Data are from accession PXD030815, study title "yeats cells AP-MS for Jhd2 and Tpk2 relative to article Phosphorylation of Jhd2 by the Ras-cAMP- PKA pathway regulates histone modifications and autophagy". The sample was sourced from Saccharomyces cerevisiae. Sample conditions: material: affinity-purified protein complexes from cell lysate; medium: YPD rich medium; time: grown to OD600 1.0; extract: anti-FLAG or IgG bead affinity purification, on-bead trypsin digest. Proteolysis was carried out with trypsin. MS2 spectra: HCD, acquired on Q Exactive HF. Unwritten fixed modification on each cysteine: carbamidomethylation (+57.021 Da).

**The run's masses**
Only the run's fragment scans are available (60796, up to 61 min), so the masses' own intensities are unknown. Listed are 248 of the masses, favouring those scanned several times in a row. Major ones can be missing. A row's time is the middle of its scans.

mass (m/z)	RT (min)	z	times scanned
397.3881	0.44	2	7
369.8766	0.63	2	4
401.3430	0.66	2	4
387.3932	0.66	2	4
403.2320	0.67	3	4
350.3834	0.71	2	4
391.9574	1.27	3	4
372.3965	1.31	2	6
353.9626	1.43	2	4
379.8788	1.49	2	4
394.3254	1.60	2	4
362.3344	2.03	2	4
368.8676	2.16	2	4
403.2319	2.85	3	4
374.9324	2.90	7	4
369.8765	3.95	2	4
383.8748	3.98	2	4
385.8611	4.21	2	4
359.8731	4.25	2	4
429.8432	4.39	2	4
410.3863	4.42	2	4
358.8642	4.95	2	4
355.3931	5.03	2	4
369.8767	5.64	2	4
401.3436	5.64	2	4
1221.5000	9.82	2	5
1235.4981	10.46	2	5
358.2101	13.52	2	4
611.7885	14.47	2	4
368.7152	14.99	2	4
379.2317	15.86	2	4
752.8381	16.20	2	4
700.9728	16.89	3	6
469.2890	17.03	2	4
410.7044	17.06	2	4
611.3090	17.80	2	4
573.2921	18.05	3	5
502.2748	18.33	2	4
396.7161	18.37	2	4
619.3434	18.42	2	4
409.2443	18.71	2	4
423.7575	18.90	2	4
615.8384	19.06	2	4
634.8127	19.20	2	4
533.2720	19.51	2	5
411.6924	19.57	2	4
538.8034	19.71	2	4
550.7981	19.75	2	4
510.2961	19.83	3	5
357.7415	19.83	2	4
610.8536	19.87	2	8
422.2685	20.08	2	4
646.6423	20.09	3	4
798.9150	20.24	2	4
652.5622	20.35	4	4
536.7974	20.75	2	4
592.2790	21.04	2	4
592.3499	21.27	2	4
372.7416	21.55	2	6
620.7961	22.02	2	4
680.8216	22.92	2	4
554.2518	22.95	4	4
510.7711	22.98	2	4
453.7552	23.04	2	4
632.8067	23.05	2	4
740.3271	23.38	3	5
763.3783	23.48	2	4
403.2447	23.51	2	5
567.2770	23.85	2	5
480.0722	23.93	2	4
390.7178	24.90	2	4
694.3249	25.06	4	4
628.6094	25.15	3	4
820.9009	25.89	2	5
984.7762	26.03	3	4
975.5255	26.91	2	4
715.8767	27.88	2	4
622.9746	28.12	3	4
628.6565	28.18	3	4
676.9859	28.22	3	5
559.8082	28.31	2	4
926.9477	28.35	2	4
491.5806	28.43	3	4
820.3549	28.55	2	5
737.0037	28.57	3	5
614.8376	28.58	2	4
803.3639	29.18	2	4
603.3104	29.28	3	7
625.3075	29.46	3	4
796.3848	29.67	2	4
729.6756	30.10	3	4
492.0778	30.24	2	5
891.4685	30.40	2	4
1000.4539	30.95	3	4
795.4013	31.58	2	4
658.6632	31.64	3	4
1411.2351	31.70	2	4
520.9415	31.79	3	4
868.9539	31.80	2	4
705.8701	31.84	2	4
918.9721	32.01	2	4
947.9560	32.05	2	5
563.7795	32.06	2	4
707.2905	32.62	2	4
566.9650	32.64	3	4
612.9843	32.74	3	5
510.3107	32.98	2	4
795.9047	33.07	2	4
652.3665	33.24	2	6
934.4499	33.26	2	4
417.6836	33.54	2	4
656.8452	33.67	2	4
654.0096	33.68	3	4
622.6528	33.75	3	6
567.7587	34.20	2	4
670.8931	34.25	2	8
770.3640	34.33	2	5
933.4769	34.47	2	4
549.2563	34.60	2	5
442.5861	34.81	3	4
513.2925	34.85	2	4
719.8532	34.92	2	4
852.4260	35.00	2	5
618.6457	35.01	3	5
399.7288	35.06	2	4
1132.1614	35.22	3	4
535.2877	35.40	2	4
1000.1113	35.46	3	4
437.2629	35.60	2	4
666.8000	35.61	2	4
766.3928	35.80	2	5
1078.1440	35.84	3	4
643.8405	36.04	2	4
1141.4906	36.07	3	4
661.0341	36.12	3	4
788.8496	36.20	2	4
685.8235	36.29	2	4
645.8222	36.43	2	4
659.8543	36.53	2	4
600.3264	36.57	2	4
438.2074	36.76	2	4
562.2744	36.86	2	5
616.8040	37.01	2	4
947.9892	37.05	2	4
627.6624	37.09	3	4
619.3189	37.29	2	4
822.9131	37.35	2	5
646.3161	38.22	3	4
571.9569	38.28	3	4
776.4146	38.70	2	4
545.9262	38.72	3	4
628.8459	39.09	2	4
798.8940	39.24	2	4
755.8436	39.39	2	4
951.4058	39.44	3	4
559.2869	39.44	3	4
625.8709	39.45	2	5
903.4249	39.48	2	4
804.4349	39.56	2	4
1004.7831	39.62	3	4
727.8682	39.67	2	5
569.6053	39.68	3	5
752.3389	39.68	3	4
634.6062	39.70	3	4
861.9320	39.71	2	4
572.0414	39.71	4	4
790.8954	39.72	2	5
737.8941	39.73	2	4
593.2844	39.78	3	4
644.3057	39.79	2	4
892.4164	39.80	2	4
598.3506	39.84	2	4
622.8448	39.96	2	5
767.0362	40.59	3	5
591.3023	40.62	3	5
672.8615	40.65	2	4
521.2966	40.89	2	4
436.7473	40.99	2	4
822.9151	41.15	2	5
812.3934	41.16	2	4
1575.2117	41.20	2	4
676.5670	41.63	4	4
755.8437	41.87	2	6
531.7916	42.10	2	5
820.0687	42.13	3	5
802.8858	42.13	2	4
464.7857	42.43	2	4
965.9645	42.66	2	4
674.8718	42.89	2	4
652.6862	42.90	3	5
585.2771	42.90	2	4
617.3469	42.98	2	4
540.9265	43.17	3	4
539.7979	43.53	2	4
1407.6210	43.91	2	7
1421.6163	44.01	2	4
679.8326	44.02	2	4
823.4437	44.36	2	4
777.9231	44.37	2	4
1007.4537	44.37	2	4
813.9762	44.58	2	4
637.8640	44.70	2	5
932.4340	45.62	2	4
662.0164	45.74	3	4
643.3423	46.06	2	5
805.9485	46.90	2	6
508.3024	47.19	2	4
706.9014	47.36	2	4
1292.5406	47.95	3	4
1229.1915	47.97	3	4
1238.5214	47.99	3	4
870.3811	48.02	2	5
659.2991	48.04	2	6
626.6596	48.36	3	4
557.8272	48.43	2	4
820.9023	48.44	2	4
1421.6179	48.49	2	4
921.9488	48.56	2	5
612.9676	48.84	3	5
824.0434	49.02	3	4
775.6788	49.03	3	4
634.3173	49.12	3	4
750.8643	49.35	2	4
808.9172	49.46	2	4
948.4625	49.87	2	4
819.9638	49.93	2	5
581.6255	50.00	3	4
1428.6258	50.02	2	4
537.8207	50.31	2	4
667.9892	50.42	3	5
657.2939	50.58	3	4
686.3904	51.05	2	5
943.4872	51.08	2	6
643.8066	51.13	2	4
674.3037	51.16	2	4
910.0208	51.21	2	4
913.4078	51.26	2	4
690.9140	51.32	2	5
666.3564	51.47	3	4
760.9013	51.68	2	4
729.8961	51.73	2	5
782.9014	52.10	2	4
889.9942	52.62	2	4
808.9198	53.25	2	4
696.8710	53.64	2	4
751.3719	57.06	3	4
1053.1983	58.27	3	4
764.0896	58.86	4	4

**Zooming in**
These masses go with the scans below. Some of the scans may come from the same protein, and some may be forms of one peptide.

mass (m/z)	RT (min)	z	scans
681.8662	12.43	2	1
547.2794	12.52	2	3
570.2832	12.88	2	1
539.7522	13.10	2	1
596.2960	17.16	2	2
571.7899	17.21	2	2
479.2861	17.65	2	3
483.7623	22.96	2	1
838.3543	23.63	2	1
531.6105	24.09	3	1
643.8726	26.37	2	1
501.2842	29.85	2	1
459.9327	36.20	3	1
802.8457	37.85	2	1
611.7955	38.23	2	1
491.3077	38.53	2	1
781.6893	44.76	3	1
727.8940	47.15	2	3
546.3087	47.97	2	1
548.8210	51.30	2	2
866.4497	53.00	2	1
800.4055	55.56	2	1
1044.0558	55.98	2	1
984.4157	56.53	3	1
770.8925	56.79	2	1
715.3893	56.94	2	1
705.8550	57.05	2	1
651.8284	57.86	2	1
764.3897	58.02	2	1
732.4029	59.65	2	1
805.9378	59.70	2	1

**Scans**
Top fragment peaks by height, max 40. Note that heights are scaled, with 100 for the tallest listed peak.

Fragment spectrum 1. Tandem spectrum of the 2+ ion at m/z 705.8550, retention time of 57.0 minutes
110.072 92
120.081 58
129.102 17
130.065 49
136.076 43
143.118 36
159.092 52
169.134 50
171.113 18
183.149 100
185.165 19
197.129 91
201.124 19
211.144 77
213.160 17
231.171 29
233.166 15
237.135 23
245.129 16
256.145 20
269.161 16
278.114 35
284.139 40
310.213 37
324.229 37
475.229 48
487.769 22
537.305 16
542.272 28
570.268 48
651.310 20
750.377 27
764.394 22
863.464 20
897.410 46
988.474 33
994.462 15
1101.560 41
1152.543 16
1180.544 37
Interpreted peaks: y2 +VL = 231.171, b2 +GI = 171.113, b5 +DFH = 570.268, b8 +PTE = 897.410, b9 +P = 994.462, b10 +W = 1180.544, y2-H2O = 213.160, a2 = 143.118, a5 = 542.272, a10 = 1152.543, Imm-H = 110.072, Imm-F = 120.081, Imm-W = 159.092
Call: GIDFHPTEPWVL (prob. 0.80); else something else (prob. 0.20)
Source protein: Coatomer subunit beta' (SEC27, P41811), if the peptide is right

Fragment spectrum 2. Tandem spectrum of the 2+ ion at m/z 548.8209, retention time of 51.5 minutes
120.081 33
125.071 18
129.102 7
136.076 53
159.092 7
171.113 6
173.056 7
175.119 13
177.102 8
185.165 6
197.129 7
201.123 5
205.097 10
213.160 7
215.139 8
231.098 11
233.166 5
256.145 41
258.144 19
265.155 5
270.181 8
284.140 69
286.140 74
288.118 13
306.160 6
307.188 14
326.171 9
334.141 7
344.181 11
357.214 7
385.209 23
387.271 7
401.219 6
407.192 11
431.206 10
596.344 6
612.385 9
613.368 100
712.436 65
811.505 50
Interpreted peaks: y1 +R = 175.119, y3 +VL = 387.271, y5 +PE = 613.368, y5^2 = 307.188, y6 +V = 712.436, y7 +V = 811.505, b2 +DG = 173.056, b3 +L = 286.140, b4 +V = 385.209, y5-NH3 = 596.344, a3 = 258.144, a4 = 357.214, GL internal = 171.113, LV-CO internal = 185.165, VP internal = 197.129, LV internal = 213.160, GLV internal = 270.181, VPE internal = 326.171
Call: DGLVVPEVLR (prob. 0.99)
Source protein: Serine--tRNA ligase, cytoplasmic (SES1, P07284)

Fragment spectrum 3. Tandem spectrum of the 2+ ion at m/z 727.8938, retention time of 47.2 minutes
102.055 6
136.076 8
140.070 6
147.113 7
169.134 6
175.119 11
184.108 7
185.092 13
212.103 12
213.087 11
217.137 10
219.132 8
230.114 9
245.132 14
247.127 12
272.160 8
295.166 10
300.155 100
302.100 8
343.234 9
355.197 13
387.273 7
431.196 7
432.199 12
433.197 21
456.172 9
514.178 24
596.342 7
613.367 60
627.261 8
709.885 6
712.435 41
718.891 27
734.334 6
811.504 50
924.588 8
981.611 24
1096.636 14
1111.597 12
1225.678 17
Relative to scan 2, this peptide measures about 358.15 Da heavier. Shared peaks include that scan's y1, y3, y5, y6 and y7.
Interpreted peaks: y1 +R = 175.119, y3 +VL = 387.273, y5 +PE = 613.367, y6 +V = 712.435, y7 +V = 811.504, y8 +L = 924.588, y9 +G = 981.611, y10 +D = 1096.636, y11 +E = 1225.678, b2 +QT = 230.114, y5-NH3 = 596.342, b2-H2O = 212.103, b2-NH3 = 213.087, b4-H2O = 456.172, b5-NH3 = 514.178, b6-NH3 = 627.261, p-H2O^2 = 718.891, EDG internal = 302.100, Imm-E = 102.055
Call: QTEDGLVVPEVLR (prob. 0.99)
Source protein: Serine--tRNA ligase, cytoplasmic (SES1, P07284)

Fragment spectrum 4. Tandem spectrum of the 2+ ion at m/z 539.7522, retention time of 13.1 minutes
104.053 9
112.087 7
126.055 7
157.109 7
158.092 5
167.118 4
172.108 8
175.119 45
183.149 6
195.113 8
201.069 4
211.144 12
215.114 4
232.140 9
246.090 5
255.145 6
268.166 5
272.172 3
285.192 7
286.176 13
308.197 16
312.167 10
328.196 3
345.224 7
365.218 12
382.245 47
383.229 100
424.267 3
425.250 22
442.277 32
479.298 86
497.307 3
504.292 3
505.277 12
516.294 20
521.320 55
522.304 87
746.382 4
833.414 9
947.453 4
Interpreted peaks: y1 +R = 175.119, y2 +P = 272.172, y4 +PF = 516.294, y6 +TE = 746.382, y7 +S = 833.414, y8 +N = 947.453, b2 +MN = 246.090, y1-H2O = 157.109, y1-NH3 = 158.092, y2-NH3 = 255.145, Imm-M = 104.053, Imm-R-NH3 = 112.087
Call: MNSTEPFPR (prob. 0.99)
Source protein: Transaldolase (TAL1, P15019)

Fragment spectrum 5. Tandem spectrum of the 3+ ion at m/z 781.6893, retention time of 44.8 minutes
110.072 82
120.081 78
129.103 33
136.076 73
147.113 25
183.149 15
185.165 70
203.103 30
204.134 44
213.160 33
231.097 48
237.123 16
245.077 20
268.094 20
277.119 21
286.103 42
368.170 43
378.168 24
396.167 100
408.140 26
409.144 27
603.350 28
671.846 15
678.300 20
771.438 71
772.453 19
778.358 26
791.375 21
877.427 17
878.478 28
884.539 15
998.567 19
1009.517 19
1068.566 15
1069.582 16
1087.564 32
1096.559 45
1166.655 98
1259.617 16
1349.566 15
Interpreted peaks: y1 +K = 147.113, y7 = 778.358, y8 +V = 877.427, y10 +PL = 1087.564, b2 +TE = 231.097, b3 +F = 378.168, y1-H2O = 129.103, a2 = 203.103, Imm-F = 120.081
Call: TEFLCSLCDEPLVEDDSGKK with an M+1 precursor (prob. 0.90)
Source protein: Transcription initiation factor IIE subunit alpha (TFA1, P36100)

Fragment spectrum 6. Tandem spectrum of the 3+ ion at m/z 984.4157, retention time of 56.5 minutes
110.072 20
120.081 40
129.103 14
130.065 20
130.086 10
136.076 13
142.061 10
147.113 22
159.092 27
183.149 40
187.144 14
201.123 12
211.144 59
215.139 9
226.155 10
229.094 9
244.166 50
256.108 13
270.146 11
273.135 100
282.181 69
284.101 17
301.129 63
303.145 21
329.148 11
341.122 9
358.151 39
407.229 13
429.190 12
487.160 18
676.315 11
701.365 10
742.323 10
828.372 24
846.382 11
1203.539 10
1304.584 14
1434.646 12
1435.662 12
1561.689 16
Interpreted peaks: none
Call: none found

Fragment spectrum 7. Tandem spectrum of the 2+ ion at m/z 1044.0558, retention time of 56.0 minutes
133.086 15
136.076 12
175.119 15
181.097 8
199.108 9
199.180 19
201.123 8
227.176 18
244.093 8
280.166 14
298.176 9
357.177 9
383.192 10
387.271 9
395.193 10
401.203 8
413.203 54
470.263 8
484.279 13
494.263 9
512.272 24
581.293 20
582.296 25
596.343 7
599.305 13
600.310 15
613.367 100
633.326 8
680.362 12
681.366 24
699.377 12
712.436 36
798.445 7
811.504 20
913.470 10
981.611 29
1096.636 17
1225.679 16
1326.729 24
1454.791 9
Relative to scan 3, this peptide measures about 632.32 Da heavier. The peaks in common include scan 3's y1, y3, y5, y6, y7, y9, y10 and y11.
Interpreted peaks: y1 +R = 175.119, y3 +VL = 387.271, y5 +PE = 613.367, y6 +V = 712.436, y7 +V = 811.504, y9 +GL = 981.611, y10 +D = 1096.636, y11 +E = 1225.679, y12 +T = 1326.729, y13 +Q = 1454.791, b2 +IL = 227.176, b4 +EN = 470.263, b5 +Y = 633.326, y5-NH3 = 596.343, a2 = 199.180, EN internal = 244.093, LEN internal = 357.177, Imm-Y = 136.076
Call: ILENYQTEDGLVVPEVLR (prob. 0.99)
Source protein: Serine--tRNA ligase, cytoplasmic (SES1, P07284)

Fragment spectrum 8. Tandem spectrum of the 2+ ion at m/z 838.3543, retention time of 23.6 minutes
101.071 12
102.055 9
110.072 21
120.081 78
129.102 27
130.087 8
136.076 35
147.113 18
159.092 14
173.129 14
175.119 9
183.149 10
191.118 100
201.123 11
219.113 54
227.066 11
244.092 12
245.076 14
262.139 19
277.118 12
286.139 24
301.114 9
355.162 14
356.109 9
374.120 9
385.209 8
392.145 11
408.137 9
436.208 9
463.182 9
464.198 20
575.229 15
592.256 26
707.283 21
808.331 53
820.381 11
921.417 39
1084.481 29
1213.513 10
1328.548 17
Interpreted peaks: y1 +K = 147.113, y2 +D = 262.139, y4 +SD = 464.198, y5 +Q = 592.256, y6 +D = 707.283, y7 +T = 808.331, y8 +L = 921.417, y9 +Y = 1084.481, y10 +E = 1213.513, y11 +D = 1328.548, b2 +AF = 219.113, b4 +ED = 463.182, y1-H2O = 129.102, y1-NH3 = 130.087, y5-NH3 = 575.229, a2 = 191.118, ED-H2O internal = 227.066, DQ internal = 244.092, ED internal = 245.076, FE internal = 277.118, EDE-H2O internal = 356.109, EDE internal = 374.120, FED internal = 392.145, DEY internal = 408.137, Imm-Q = 101.071, Imm-E = 102.055, Imm-F = 120.081, Imm-Y = 136.076
Call: AFEDEYLTDQSDDK (prob. 0.99)
Source protein: UPF0587 protein YCR090C (YCR090C, P25654)

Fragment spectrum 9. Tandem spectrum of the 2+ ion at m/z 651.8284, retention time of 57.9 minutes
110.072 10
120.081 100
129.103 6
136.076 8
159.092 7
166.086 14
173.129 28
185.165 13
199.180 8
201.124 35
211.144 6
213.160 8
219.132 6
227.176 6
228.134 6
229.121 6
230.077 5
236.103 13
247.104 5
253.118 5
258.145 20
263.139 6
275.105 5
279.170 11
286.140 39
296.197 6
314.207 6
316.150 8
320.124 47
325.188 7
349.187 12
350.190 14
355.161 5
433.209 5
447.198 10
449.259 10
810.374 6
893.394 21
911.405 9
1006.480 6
Interpreted peaks: y1 +F = 166.086, y2 +L = 279.170, b3 +DGI = 286.140, b8 = 911.405, b8-H2O = 893.394, b8-H2O^2 = 447.198, b9-H2O = 1006.480, a3 = 258.145, LL-CO internal = 199.180, LL internal = 227.176, NL internal = 228.134, Imm-H = 110.072, Imm-F = 120.081
Call: DGIHCNLTLLF (prob. 0.70); else something else (prob. 0.30)
Source protein: Transaldolase (TAL1, P15019), if the peptide is right

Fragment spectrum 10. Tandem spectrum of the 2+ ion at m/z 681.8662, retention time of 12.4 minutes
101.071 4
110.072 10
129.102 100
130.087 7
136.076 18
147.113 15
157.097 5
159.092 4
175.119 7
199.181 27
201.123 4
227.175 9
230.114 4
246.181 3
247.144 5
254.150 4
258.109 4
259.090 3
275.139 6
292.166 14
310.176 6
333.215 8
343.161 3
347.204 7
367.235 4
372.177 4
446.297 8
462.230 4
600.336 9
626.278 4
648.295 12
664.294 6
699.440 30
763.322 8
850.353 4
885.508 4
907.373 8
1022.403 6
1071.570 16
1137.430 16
Interpreted peaks: y1 +K = 147.113, y2 +V = 246.181, y3 +S = 333.215, y4 +I = 446.297, y7 +PGV = 699.440, y9 +AD = 885.508, y11 +GE = 1071.570, y12^2 +K = 600.336, b2 +YK = 292.166, b6 = 664.294, y1-H2O = 129.102, y1-NH3 = 130.087, b2-NH3 = 275.139, PGV internal = 254.150, GEA internal = 258.109, PGVI internal = 367.235, Imm-Y = 136.076
Call: YKGEADPGVISVK (prob. 0.99)
Source protein: Transaldolase (TAL1, P15019)

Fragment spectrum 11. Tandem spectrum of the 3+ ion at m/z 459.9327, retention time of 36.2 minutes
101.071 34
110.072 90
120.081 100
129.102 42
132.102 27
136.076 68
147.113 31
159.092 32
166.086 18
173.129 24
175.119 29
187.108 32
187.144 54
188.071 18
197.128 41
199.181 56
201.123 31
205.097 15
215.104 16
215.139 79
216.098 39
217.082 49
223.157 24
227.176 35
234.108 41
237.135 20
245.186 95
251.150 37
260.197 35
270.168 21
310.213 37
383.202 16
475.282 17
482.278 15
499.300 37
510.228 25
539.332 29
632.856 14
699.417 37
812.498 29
Interpreted peaks: y1 +R = 175.119, y4 +PNL = 499.300, y6 +TV = 699.417, y7 +L = 812.498, y8^2 +H = 475.282, y11^2 +SDL = 632.856, b2 +LS = 201.123, y4-NH3 = 482.278, a2 = 173.129, Imm-H = 110.072
Call: LSDLHLTVPNLR (prob. 0.99)
Source protein: Protein SSD1 (SSD1, P24276)

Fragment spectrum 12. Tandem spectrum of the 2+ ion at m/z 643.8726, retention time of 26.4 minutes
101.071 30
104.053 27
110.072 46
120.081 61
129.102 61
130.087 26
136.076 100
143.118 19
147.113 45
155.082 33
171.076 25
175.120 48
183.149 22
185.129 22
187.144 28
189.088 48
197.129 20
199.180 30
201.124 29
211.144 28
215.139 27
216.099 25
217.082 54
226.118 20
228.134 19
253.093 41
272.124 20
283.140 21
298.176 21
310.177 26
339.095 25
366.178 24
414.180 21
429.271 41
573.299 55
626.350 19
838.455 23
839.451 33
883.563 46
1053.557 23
Interpreted peaks: y1 +K = 147.113, y9 = 883.563, b2 +ST = 189.088, y1-H2O = 129.102, y1-NH3 = 130.087, y2-NH3 = 201.124, b2-H2O = 171.076, b3-H2O = 272.124
Call: STTNPSLILAAAK (prob. 0.75); else something else (prob. 0.25)
Source protein: Transaldolase (TAL1, P15019), if the peptide is right

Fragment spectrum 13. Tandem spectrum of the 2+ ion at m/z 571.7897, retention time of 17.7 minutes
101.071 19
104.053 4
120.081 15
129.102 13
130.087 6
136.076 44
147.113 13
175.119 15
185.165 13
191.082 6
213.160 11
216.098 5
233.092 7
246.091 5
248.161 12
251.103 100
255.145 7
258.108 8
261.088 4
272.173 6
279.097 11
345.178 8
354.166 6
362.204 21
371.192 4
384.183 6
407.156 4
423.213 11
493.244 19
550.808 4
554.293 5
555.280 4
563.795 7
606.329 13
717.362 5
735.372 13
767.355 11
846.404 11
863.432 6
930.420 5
Interpreted peaks: y1 +K = 147.113, y5 = 555.280, y7 +PD = 767.355, y7^2 = 384.183, y8 +Y = 930.420, b2 +VL = 213.160, y1-H2O = 129.102, y1-NH3 = 130.087, a2 = 185.165, Imm-F = 120.081, Imm-Y = 136.076
Call: VLYPDSSSFK (prob. 0.80); else something else (prob. 0.20)
Source protein: 26S proteasome regulatory subunit RPN3 (RPN3, P40016), if the peptide is right

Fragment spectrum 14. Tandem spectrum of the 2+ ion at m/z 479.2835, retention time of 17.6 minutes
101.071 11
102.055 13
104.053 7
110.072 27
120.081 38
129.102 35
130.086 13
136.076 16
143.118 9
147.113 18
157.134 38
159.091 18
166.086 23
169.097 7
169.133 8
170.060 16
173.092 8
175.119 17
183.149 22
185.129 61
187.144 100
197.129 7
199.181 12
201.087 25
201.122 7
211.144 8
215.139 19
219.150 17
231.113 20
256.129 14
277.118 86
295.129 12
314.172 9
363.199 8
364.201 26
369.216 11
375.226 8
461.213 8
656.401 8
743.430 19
Interpreted peaks: y1 +K = 147.113, y3 +LD = 375.226, y6 +PAL = 656.401, y7 +S = 743.430, b2 +TI = 215.139, y1-H2O = 129.102, y1-NH3 = 130.086, b2-H2O = 197.129, a2 = 187.144, SPA internal = 256.129, ISPA internal = 369.216
Call: TISPALLDK (prob. 0.80); else something else (prob. 0.20)
Source protein: Transaldolase (TAL1, P15019), if the peptide is right

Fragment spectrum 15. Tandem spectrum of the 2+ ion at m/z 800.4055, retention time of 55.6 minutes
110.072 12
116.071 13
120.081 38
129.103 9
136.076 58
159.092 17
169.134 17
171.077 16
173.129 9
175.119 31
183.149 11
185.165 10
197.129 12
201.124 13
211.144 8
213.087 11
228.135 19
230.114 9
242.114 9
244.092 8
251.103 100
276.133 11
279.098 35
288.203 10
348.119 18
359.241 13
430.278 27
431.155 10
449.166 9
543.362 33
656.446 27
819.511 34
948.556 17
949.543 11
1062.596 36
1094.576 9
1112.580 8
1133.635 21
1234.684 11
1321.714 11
Interpreted peaks: y1 +R = 175.119, y2 +I = 288.203, y3 +A = 359.241, y4 +A = 430.278, y5 +I = 543.362, y6 +I = 656.446, y7 +Y = 819.511, y8 +E = 948.556, y9 +N = 1062.596, y10 +A = 1133.635, y11 +T = 1234.684, y12 +S = 1321.714, b2 +DY = 279.098, b3-H2O = 348.119, b4-H2O = 449.166, a2 = 251.103, NE internal = 244.092, Imm-Y = 136.076
Call: DYSTANEYIIAAIR (prob. 0.99)
Source protein: 26S proteasome regulatory subunit RPN3 (RPN3, P40016)

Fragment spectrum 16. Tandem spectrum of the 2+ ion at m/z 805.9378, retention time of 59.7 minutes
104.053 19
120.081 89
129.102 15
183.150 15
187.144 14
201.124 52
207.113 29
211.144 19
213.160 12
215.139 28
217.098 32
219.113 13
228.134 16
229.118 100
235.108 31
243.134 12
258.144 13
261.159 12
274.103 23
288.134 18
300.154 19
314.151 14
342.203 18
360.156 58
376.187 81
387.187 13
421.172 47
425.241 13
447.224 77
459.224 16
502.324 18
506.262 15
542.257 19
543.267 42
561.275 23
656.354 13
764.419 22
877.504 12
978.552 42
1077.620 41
Interpreted peaks: y4 = 502.324, y6 +FD = 764.419, y7 +L = 877.504, y8 +T = 978.552, y9 +V = 1077.620, b2 +FS = 235.108, b4 +AD = 421.172, y1-H2O = 129.102, y2-H2O = 258.144, b2-H2O = 217.098, b3-H2O = 288.134, a2 = 207.113, SAD internal = 274.103, ADI internal = 300.154, DLI internal = 342.203, LFD internal = 376.187, SADI internal = 387.187, Imm-F = 120.081
Call: FSADIVTLFDLIEK (prob. 0.99)
Source protein: Transaldolase (TAL1, P15019)

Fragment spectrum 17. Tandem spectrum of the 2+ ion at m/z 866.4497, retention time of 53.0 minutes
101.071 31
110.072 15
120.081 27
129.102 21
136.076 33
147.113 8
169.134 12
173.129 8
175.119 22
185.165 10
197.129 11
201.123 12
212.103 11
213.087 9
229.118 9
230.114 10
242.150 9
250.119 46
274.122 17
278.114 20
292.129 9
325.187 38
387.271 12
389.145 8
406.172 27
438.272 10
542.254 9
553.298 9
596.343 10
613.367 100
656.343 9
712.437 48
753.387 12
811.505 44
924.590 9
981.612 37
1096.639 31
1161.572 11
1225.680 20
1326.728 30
Compared with scan 3, the neutral mass is about 277.11 Da heavier. The peaks in common include scan 3's y3, y5, y6, y7, y8, y9, y10 and y11.
Interpreted peaks: y1 +R = 175.119, y3 +VL = 387.271, y5 +PE = 613.367, y6 +V = 712.437, y7 +V = 811.505, y8 +L = 924.590, y9 +G = 981.612, y10 +D = 1096.639, y11 +E = 1225.680, y12 +T = 1326.728, b2 +NY = 278.114, b3 +Q = 406.172, y5-NH3 = 596.343, b3-NH3 = 389.145, a2 = 250.119, VP-CO internal = 169.134, VP internal = 197.129, EV-CO internal = 201.123, QT-H2O internal = 212.103, EV internal = 229.118, QT internal = 230.114, YQ internal = 292.129, Imm-Q = 101.071, Imm-Y = 136.076
Call: NYQTEDGLVVPEVLR (prob. 0.99)
Source protein: Serine--tRNA ligase, cytoplasmic (SES1, P07284)

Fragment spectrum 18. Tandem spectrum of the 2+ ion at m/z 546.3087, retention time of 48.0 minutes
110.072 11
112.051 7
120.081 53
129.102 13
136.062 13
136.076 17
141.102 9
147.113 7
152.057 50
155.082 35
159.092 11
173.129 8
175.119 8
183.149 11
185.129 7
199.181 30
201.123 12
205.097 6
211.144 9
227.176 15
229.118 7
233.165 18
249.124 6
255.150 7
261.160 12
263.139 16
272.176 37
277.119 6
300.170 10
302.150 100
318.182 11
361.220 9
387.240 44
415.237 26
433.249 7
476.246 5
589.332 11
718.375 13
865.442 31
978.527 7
Interpreted peaks: y1 +R = 175.119, y3 +SV = 361.220, y4 +D = 476.246, y5 +L = 589.332, y6 +E = 718.375, y7 +F = 865.442, y8 +L = 978.527, b2 +IL = 227.176, a2 = 199.181, Imm-F = 120.081
Call: ILFELDSVR (prob. 0.99)
Source protein: Glycogen [starch] synthase isoform 1 (GSY1, P23337)

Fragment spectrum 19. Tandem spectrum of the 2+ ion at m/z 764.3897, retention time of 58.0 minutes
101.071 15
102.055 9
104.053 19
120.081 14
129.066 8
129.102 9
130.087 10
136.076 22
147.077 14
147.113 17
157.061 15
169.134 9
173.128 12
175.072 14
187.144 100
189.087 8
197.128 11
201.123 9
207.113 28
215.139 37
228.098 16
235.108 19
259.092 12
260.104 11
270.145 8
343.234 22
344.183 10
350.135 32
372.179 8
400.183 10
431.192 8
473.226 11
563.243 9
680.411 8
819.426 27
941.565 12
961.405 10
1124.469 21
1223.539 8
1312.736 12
Interpreted peaks: y1 +K = 147.113, y7 = 819.426, b2 +SF = 235.108, b3 +D = 350.135, y1-H2O = 129.102, y1-NH3 = 130.087, b4-H2O = 431.192, a2 = 207.113, Imm-E = 102.055, Imm-F = 120.081
Call: SFDVFIPEFGIEK (prob. 0.75); else something else (prob. 0.25)
Source protein: Protein SSD1 (SSD1, P24276), if the peptide is right

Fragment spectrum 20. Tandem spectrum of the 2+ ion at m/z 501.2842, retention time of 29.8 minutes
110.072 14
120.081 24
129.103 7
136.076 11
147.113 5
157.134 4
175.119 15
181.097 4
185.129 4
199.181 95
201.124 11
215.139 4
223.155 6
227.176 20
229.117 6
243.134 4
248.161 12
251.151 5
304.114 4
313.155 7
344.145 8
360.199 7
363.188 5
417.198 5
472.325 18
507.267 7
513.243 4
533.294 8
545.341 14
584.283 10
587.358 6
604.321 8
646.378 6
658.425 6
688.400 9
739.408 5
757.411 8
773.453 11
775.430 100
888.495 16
Interpreted peaks: y1 +R = 175.119, y5 = 545.341, y6 +I = 658.425, y7 +D = 773.453, b2 +ID = 229.117, b3 +D = 344.145, a2 = 201.124
Call: IDDISLIGR (prob. 0.99)
Source protein: DNA polymerase delta small subunit (POL31, P46957)

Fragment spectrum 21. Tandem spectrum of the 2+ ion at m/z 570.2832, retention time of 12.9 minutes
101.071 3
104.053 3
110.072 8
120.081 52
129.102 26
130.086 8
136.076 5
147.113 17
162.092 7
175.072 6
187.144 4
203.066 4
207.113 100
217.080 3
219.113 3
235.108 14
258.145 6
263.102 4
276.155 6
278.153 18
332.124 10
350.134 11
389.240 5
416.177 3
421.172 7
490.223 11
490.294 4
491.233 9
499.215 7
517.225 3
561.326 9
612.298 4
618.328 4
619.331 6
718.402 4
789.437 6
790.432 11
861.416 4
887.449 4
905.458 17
Interpreted peaks: y1 +K = 147.113, y2 +E = 276.155, y3 +I = 389.240, y5 +AT = 561.326, y7 +TQ = 790.432, y8 +D = 905.458, b2 +SF = 235.108, b3 +D = 350.134, y1-H2O = 129.102, y1-NH3 = 130.086, y2-H2O = 258.145, y8-H2O = 887.449, b3-H2O = 332.124, a2 = 207.113, DT internal = 217.080, FD internal = 263.102, DTQA internal = 416.177, Imm-Q = 101.071, Imm-F = 120.081
Call: SFDTQATIEK (prob. 0.99)
Source protein: Transaldolase (TAL1, P15019)

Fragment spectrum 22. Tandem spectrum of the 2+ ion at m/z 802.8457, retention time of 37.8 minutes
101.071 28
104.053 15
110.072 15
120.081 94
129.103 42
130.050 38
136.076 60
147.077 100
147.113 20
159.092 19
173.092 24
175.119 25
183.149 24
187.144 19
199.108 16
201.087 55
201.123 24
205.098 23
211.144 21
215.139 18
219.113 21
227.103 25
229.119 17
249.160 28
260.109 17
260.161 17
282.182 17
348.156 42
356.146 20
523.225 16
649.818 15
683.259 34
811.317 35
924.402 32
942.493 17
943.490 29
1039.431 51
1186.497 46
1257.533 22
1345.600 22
Interpreted peaks: y1 +R = 175.119, y4 +TSC = 523.225, y5 +C = 683.259, y6 +Q = 811.317, y7 +L = 924.402, y8 +D = 1039.431, y9 +F = 1186.497, y10 +A = 1257.533, b2 +AE = 201.087, b3 +F = 348.156, a2 = 173.092, Imm-Q = 101.071, Imm-F = 120.081
Call: AEFAFDLQCTSCR (prob. 0.99)
Source protein: UPF0587 protein YCR090C (YCR090C, P25654)

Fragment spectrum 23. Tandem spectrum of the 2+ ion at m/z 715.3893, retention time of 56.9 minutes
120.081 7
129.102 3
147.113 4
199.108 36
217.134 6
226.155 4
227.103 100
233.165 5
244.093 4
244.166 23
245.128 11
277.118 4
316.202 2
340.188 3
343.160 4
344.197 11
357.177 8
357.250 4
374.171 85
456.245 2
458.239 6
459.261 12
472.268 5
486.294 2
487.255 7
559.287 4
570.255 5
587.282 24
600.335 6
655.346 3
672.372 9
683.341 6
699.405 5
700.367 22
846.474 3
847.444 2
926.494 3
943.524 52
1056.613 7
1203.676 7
Interpreted peaks: y1 +K = 147.113, y2 +P = 244.166, y3 +L = 357.250, y4 +E = 486.294, y5 +N = 600.335, y6 +V = 699.405, y7 +F = 846.474, y8 +P = 943.524, y8^2 = 472.268, y9 +L = 1056.613, y10 +F = 1203.676, b2 +PE = 227.103, b3 +F = 374.171, b4 +L = 487.255, y1-H2O = 129.102, y2-H2O = 226.155, a2 = 199.108, a4 = 459.261, PF-CO internal = 217.134, NE internal = 244.093, PF internal = 245.128, EF internal = 277.118, ELP internal = 340.188, VNE internal = 343.160, PFV internal = 344.197, NEL internal = 357.177, VNEL internal = 456.245, PFVN internal = 458.239, PFVNE internal = 587.282, PFVNEL internal = 700.367, Imm-F = 120.081
Call: PEFLPFVNELPK (prob. 0.99)
Source protein: Serine--tRNA ligase, cytoplasmic (SES1, P07284)

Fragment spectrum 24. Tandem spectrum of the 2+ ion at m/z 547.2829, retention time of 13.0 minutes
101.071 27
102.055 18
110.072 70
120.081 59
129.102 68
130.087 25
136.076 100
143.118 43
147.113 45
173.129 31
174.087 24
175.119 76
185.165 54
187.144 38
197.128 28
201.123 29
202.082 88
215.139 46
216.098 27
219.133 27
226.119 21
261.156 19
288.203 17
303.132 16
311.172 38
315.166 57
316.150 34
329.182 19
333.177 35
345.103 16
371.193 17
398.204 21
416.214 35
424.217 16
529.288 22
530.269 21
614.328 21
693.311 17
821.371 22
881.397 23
Interpreted peaks: y1 +K = 147.113, y2 +N = 261.156, y3 +Y = 424.217, y7 = 881.397, y1-H2O = 129.102, y1-NH3 = 130.087, a2 = 185.165, DDN internal = 345.103, Imm-Y = 136.076
Call: IVDDNLYNK (prob. 0.90)
Source protein: DNA polymerase delta small subunit (POL31, P46957)

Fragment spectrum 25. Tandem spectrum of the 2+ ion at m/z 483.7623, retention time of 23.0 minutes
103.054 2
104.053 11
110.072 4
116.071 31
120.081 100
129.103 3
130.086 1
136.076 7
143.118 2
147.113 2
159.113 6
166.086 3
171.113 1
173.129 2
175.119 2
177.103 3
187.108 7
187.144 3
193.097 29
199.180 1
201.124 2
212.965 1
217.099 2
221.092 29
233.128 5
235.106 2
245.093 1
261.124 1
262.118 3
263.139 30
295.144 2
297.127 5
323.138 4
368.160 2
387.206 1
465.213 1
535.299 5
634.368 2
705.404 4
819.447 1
Interpreted peaks: y1 +R = 175.119, y4 +VNF = 535.299, y5 +V = 634.368, y6 +A = 705.404, y7 +N = 819.447, b2 +FN = 262.118, b2-NH3 = 245.093, Imm-F = 120.081
Call: FNAVVNFR (prob. 0.99)
Source protein: Membrane protein PTM1 (PTM1, P32857)

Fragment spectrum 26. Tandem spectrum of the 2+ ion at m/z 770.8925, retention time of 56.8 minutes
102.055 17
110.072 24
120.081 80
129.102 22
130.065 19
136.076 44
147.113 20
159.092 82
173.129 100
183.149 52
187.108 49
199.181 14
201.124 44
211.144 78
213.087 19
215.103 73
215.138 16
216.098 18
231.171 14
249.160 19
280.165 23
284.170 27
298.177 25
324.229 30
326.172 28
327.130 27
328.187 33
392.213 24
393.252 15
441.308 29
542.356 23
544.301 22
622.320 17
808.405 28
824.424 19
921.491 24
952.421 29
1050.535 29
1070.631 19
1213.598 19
Interpreted peaks: y1 +K = 147.113, y4 +TSG = 392.213, y8 = 808.405, y9 +L = 921.491, y10 +E = 1050.535, y11 +Y = 1213.598, b2 +DV = 215.103, b3 +L = 328.187, y1-H2O = 129.102, a2 = 187.108, Imm-E = 102.055, Imm-Y = 136.076
Call: DVLYELSESITSGK (prob. 0.99)
Source protein: Coatomer subunit beta' (SEC27, P41811)

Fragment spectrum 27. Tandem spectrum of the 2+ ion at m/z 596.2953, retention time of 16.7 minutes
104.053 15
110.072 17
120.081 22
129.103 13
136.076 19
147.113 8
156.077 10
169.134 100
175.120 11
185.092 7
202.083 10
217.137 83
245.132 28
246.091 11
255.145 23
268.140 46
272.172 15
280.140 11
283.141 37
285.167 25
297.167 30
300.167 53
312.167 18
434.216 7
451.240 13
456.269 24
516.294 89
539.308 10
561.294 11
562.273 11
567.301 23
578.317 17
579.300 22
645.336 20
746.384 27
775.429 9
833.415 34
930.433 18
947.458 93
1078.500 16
Relative to scan 4, this peptide measures about 113.09 Da heavier. Recurring here: that scan's y1, y2, y4, y6, y7 and y8.
Interpreted peaks: y1 +R = 175.120, y2 +P = 272.172, y4 +PF = 516.294, y5 +E = 645.336, y6 +T = 746.384, y7 +S = 833.415, y8 +N = 947.458, y9 +M = 1078.500, b2 +LM = 245.132, y2-NH3 = 255.145, y8-NH3 = 930.433, a2 = 217.137, NS internal = 202.083, MN internal = 246.091, Imm-M = 104.053, Imm-F = 120.081
Call: LMNSTEPFPR (prob. 0.99)
Source protein: Transaldolase (TAL1, P15019)

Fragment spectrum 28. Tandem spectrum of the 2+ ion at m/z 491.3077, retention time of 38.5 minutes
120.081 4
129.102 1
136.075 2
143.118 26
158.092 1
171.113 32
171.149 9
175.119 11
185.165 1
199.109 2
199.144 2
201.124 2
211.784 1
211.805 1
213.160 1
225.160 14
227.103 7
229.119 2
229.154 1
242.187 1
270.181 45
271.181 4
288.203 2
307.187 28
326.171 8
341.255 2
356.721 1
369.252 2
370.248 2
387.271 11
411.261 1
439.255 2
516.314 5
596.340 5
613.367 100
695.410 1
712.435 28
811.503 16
Compared with scan 2, the neutral mass is about 115.03 Da lighter. The peaks in common include scan 2's y1, y3, y5, y5^2, y6 and y7. Moved by the same mass: that scan's b3 to 171.113 (b2 here), b4 to 270.181 (b3 here).
Interpreted peaks: y1 +R = 175.119, y2 +L = 288.203, y3 +V = 387.271, y4 +E = 516.314, y5 +P = 613.367, y5^2 = 307.187, y6 +V = 712.435, y6^2 = 356.721, y7 +V = 811.503, b2 +GL = 171.113, b3 +V = 270.181, b4 +V = 369.252, y1-NH3 = 158.092, y3-NH3 = 370.248, y5-NH3 = 596.340, y6-NH3 = 695.410, a2 = 143.118, a3 = 242.187, a4 = 341.255, VV-CO internal = 171.149, LV-CO internal = 185.165, PE-CO internal = 199.109, VV internal = 199.144, EV-CO internal = 201.124, LV internal = 213.160, PE internal = 227.103, EV internal = 229.119, VPE internal = 326.171, PEVL internal = 439.255
Call: GLVVPEVLR (prob. 0.99)
Source protein: Serine--tRNA ligase, cytoplasmic (SES1, P07284)

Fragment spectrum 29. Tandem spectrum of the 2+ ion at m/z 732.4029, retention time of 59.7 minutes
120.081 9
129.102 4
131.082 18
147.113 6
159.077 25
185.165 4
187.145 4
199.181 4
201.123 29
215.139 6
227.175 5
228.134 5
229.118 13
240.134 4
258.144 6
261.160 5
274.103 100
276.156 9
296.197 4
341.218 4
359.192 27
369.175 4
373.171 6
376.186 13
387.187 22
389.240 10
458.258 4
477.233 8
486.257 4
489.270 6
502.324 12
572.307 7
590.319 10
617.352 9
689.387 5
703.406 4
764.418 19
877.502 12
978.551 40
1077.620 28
Against scan 16, this peptide measures about 147.07 Da lighter. Shared peaks include scan 16's y4, y6, y7, y8 and y9. Moved by the same mass: that scan's b4 to 274.103 (b3 here).
Interpreted peaks: y1 +K = 147.113, y2 +E = 276.156, y3 +I = 389.240, y4 +L = 502.324, y5 +D = 617.352, y6 +F = 764.418, y7 +L = 877.502, y8 +T = 978.551, y9 +V = 1077.620, b2 +SA = 159.077, b3 +D = 274.103, b4 +I = 387.187, b5 +V = 486.257, y1-H2O = 129.102, y2-H2O = 258.144, b4-H2O = 369.175, a2 = 131.082, a4 = 359.192, a5 = 458.258, TL-CO internal = 187.145, LI-CO internal = 199.181, VT internal = 201.123, TL internal = 215.139, LI internal = 227.175, DI internal = 229.118, LF internal = 261.160, LFD internal = 376.186, TLFD internal = 477.233, LFDL internal = 489.270, Imm-F = 120.081
Call: SADIVTLFDLIEK (prob. 0.99)
Source protein: Transaldolase (TAL1, P15019)

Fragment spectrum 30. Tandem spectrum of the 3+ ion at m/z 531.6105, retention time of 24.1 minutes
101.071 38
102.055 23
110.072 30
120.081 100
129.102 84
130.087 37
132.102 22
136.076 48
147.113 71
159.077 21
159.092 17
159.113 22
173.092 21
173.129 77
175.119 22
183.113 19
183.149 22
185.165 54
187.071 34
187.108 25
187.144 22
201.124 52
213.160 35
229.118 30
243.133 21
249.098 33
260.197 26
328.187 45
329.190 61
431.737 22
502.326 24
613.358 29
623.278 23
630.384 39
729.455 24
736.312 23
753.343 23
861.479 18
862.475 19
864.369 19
Interpreted peaks: y1 +K = 147.113, y2 +L = 260.197, y3^2 +L = 187.144, y4 +E = 502.326, y5 +Q = 630.384, y6 +V = 729.455, b6 = 736.312, b7 +Q = 864.369, y1-H2O = 129.102, y1-NH3 = 130.087, y5-NH3 = 613.358, Imm-Q = 101.071, Imm-E = 102.055, Imm-Y = 136.076
Call: KYAEEDQVQELLK (prob. 0.99)
Source protein: 26S proteasome regulatory subunit RPN3 (RPN3, P40016)

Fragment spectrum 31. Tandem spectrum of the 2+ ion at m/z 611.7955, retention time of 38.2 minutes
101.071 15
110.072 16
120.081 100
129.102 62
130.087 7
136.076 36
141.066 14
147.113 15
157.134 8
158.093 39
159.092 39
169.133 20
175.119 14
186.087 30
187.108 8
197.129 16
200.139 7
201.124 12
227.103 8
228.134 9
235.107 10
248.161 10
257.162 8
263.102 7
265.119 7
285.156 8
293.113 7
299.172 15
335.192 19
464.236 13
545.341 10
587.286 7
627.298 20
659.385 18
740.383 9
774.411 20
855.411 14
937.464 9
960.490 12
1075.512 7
Interpreted peaks: y1 +R = 175.119, y5 = 545.341, y6 +N = 659.385, y7 +D = 774.411, y8 +W = 960.490, y9 +D = 1075.512, b2 +FD = 263.102, y1-NH3 = 158.093, y2-NH3 = 257.162, a2 = 235.107, Imm-F = 120.081, Imm-W = 159.092
Call: FDWDNGTLVR (prob. 0.99)
Source protein: Coatomer subunit beta' (SEC27, P41811)

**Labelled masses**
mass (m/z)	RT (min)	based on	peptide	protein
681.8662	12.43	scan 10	YKGEADPGVISVK	TAL1
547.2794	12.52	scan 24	IVDDNLYNK	POL31
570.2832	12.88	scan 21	SFDTQATIEK	TAL1
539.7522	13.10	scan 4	MNSTEPFPR	TAL1
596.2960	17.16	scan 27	LMNSTEPFPR	TAL1
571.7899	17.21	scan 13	VLYPDSSSFK (uncertain)	RPN3, if the peptide is right
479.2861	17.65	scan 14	TISPALLDK (uncertain)	TAL1, if the peptide is right
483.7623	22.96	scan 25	FNAVVNFR	PTM1
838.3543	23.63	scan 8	AFEDEYLTDQSDDK	YCR090C
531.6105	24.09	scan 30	KYAEEDQVQELLK	RPN3
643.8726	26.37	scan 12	STTNPSLILAAAK (uncertain)	TAL1, if the peptide is right
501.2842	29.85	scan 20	IDDISLIGR	POL31
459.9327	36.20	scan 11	LSDLHLTVPNLR	SSD1
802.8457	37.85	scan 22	AEFAFDLQCTSCR	YCR090C
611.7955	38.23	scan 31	FDWDNGTLVR	SEC27
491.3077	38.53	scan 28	GLVVPEVLR	SES1
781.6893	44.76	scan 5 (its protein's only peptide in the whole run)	TEFLCSLCDEPLVEDDSGKK with an M+1 precursor	TFA1 (rests on one peptide)
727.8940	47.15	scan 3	QTEDGLVVPEVLR	SES1
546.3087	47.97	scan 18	ILFELDSVR	GSY1
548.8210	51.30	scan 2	DGLVVPEVLR	SES1
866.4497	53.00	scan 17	NYQTEDGLVVPEVLR	SES1
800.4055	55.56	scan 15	DYSTANEYIIAAIR	RPN3
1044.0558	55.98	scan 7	ILENYQTEDGLVVPEVLR	SES1
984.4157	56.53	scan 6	unknown	-
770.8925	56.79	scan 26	DVLYELSESITSGK	SEC27
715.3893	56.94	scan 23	PEFLPFVNELPK	SES1
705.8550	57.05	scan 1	GIDFHPTEPWVL (uncertain)	SEC27, if the peptide is right
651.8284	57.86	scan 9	DGIHCNLTLLF (uncertain)	TAL1, if the peptide is right
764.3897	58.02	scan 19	SFDVFIPEFGIEK (uncertain)	SSD1, if the peptide is right
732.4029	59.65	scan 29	SADIVTLFDLIEK	TAL1
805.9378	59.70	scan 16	FSADIVTLFDLIEK	TAL1

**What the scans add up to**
- Scans 2, 3, 7, 17, 23 and 28: 6 peptides of Serine--tRNA ligase, cytoplasmic (SES1, P07284). These scans cover residues 415-432 and 439-450 of its 462 residues.
- Scans 4, 10, 16, 21, 27 and 29: 6 peptides of Transaldolase (TAL1, P15019). These scans cover residues 114-123, 207-219, 264-273 and 318-331 of its 335 residues. Scans 9, 12 and 14 may belong here too.
- Scans 8 and 22: 2 peptides of UPF0587 protein YCR090C (YCR090C, P25654). These scans cover residues 28-40 and 83-96 of its 182 residues.
- Scans 15 and 30: 2 peptides of 26S proteasome regulatory subunit RPN3 (RPN3, P40016). These scans cover residues 24-36 and 285-298 of its 523 residues. Scan 13 may belong here too.
- Scans 20 and 24: 2 peptides of DNA polymerase delta small subunit (POL31, P46957). These scans cover residues 28-36 and 248-256 of its 487 residues.
- Scans 26 and 31: 2 peptides of Coatomer subunit beta' (SEC27, P41811). These scans cover residues 456-465 and 527-540 of its 889 residues. Scan 1 may belong here too.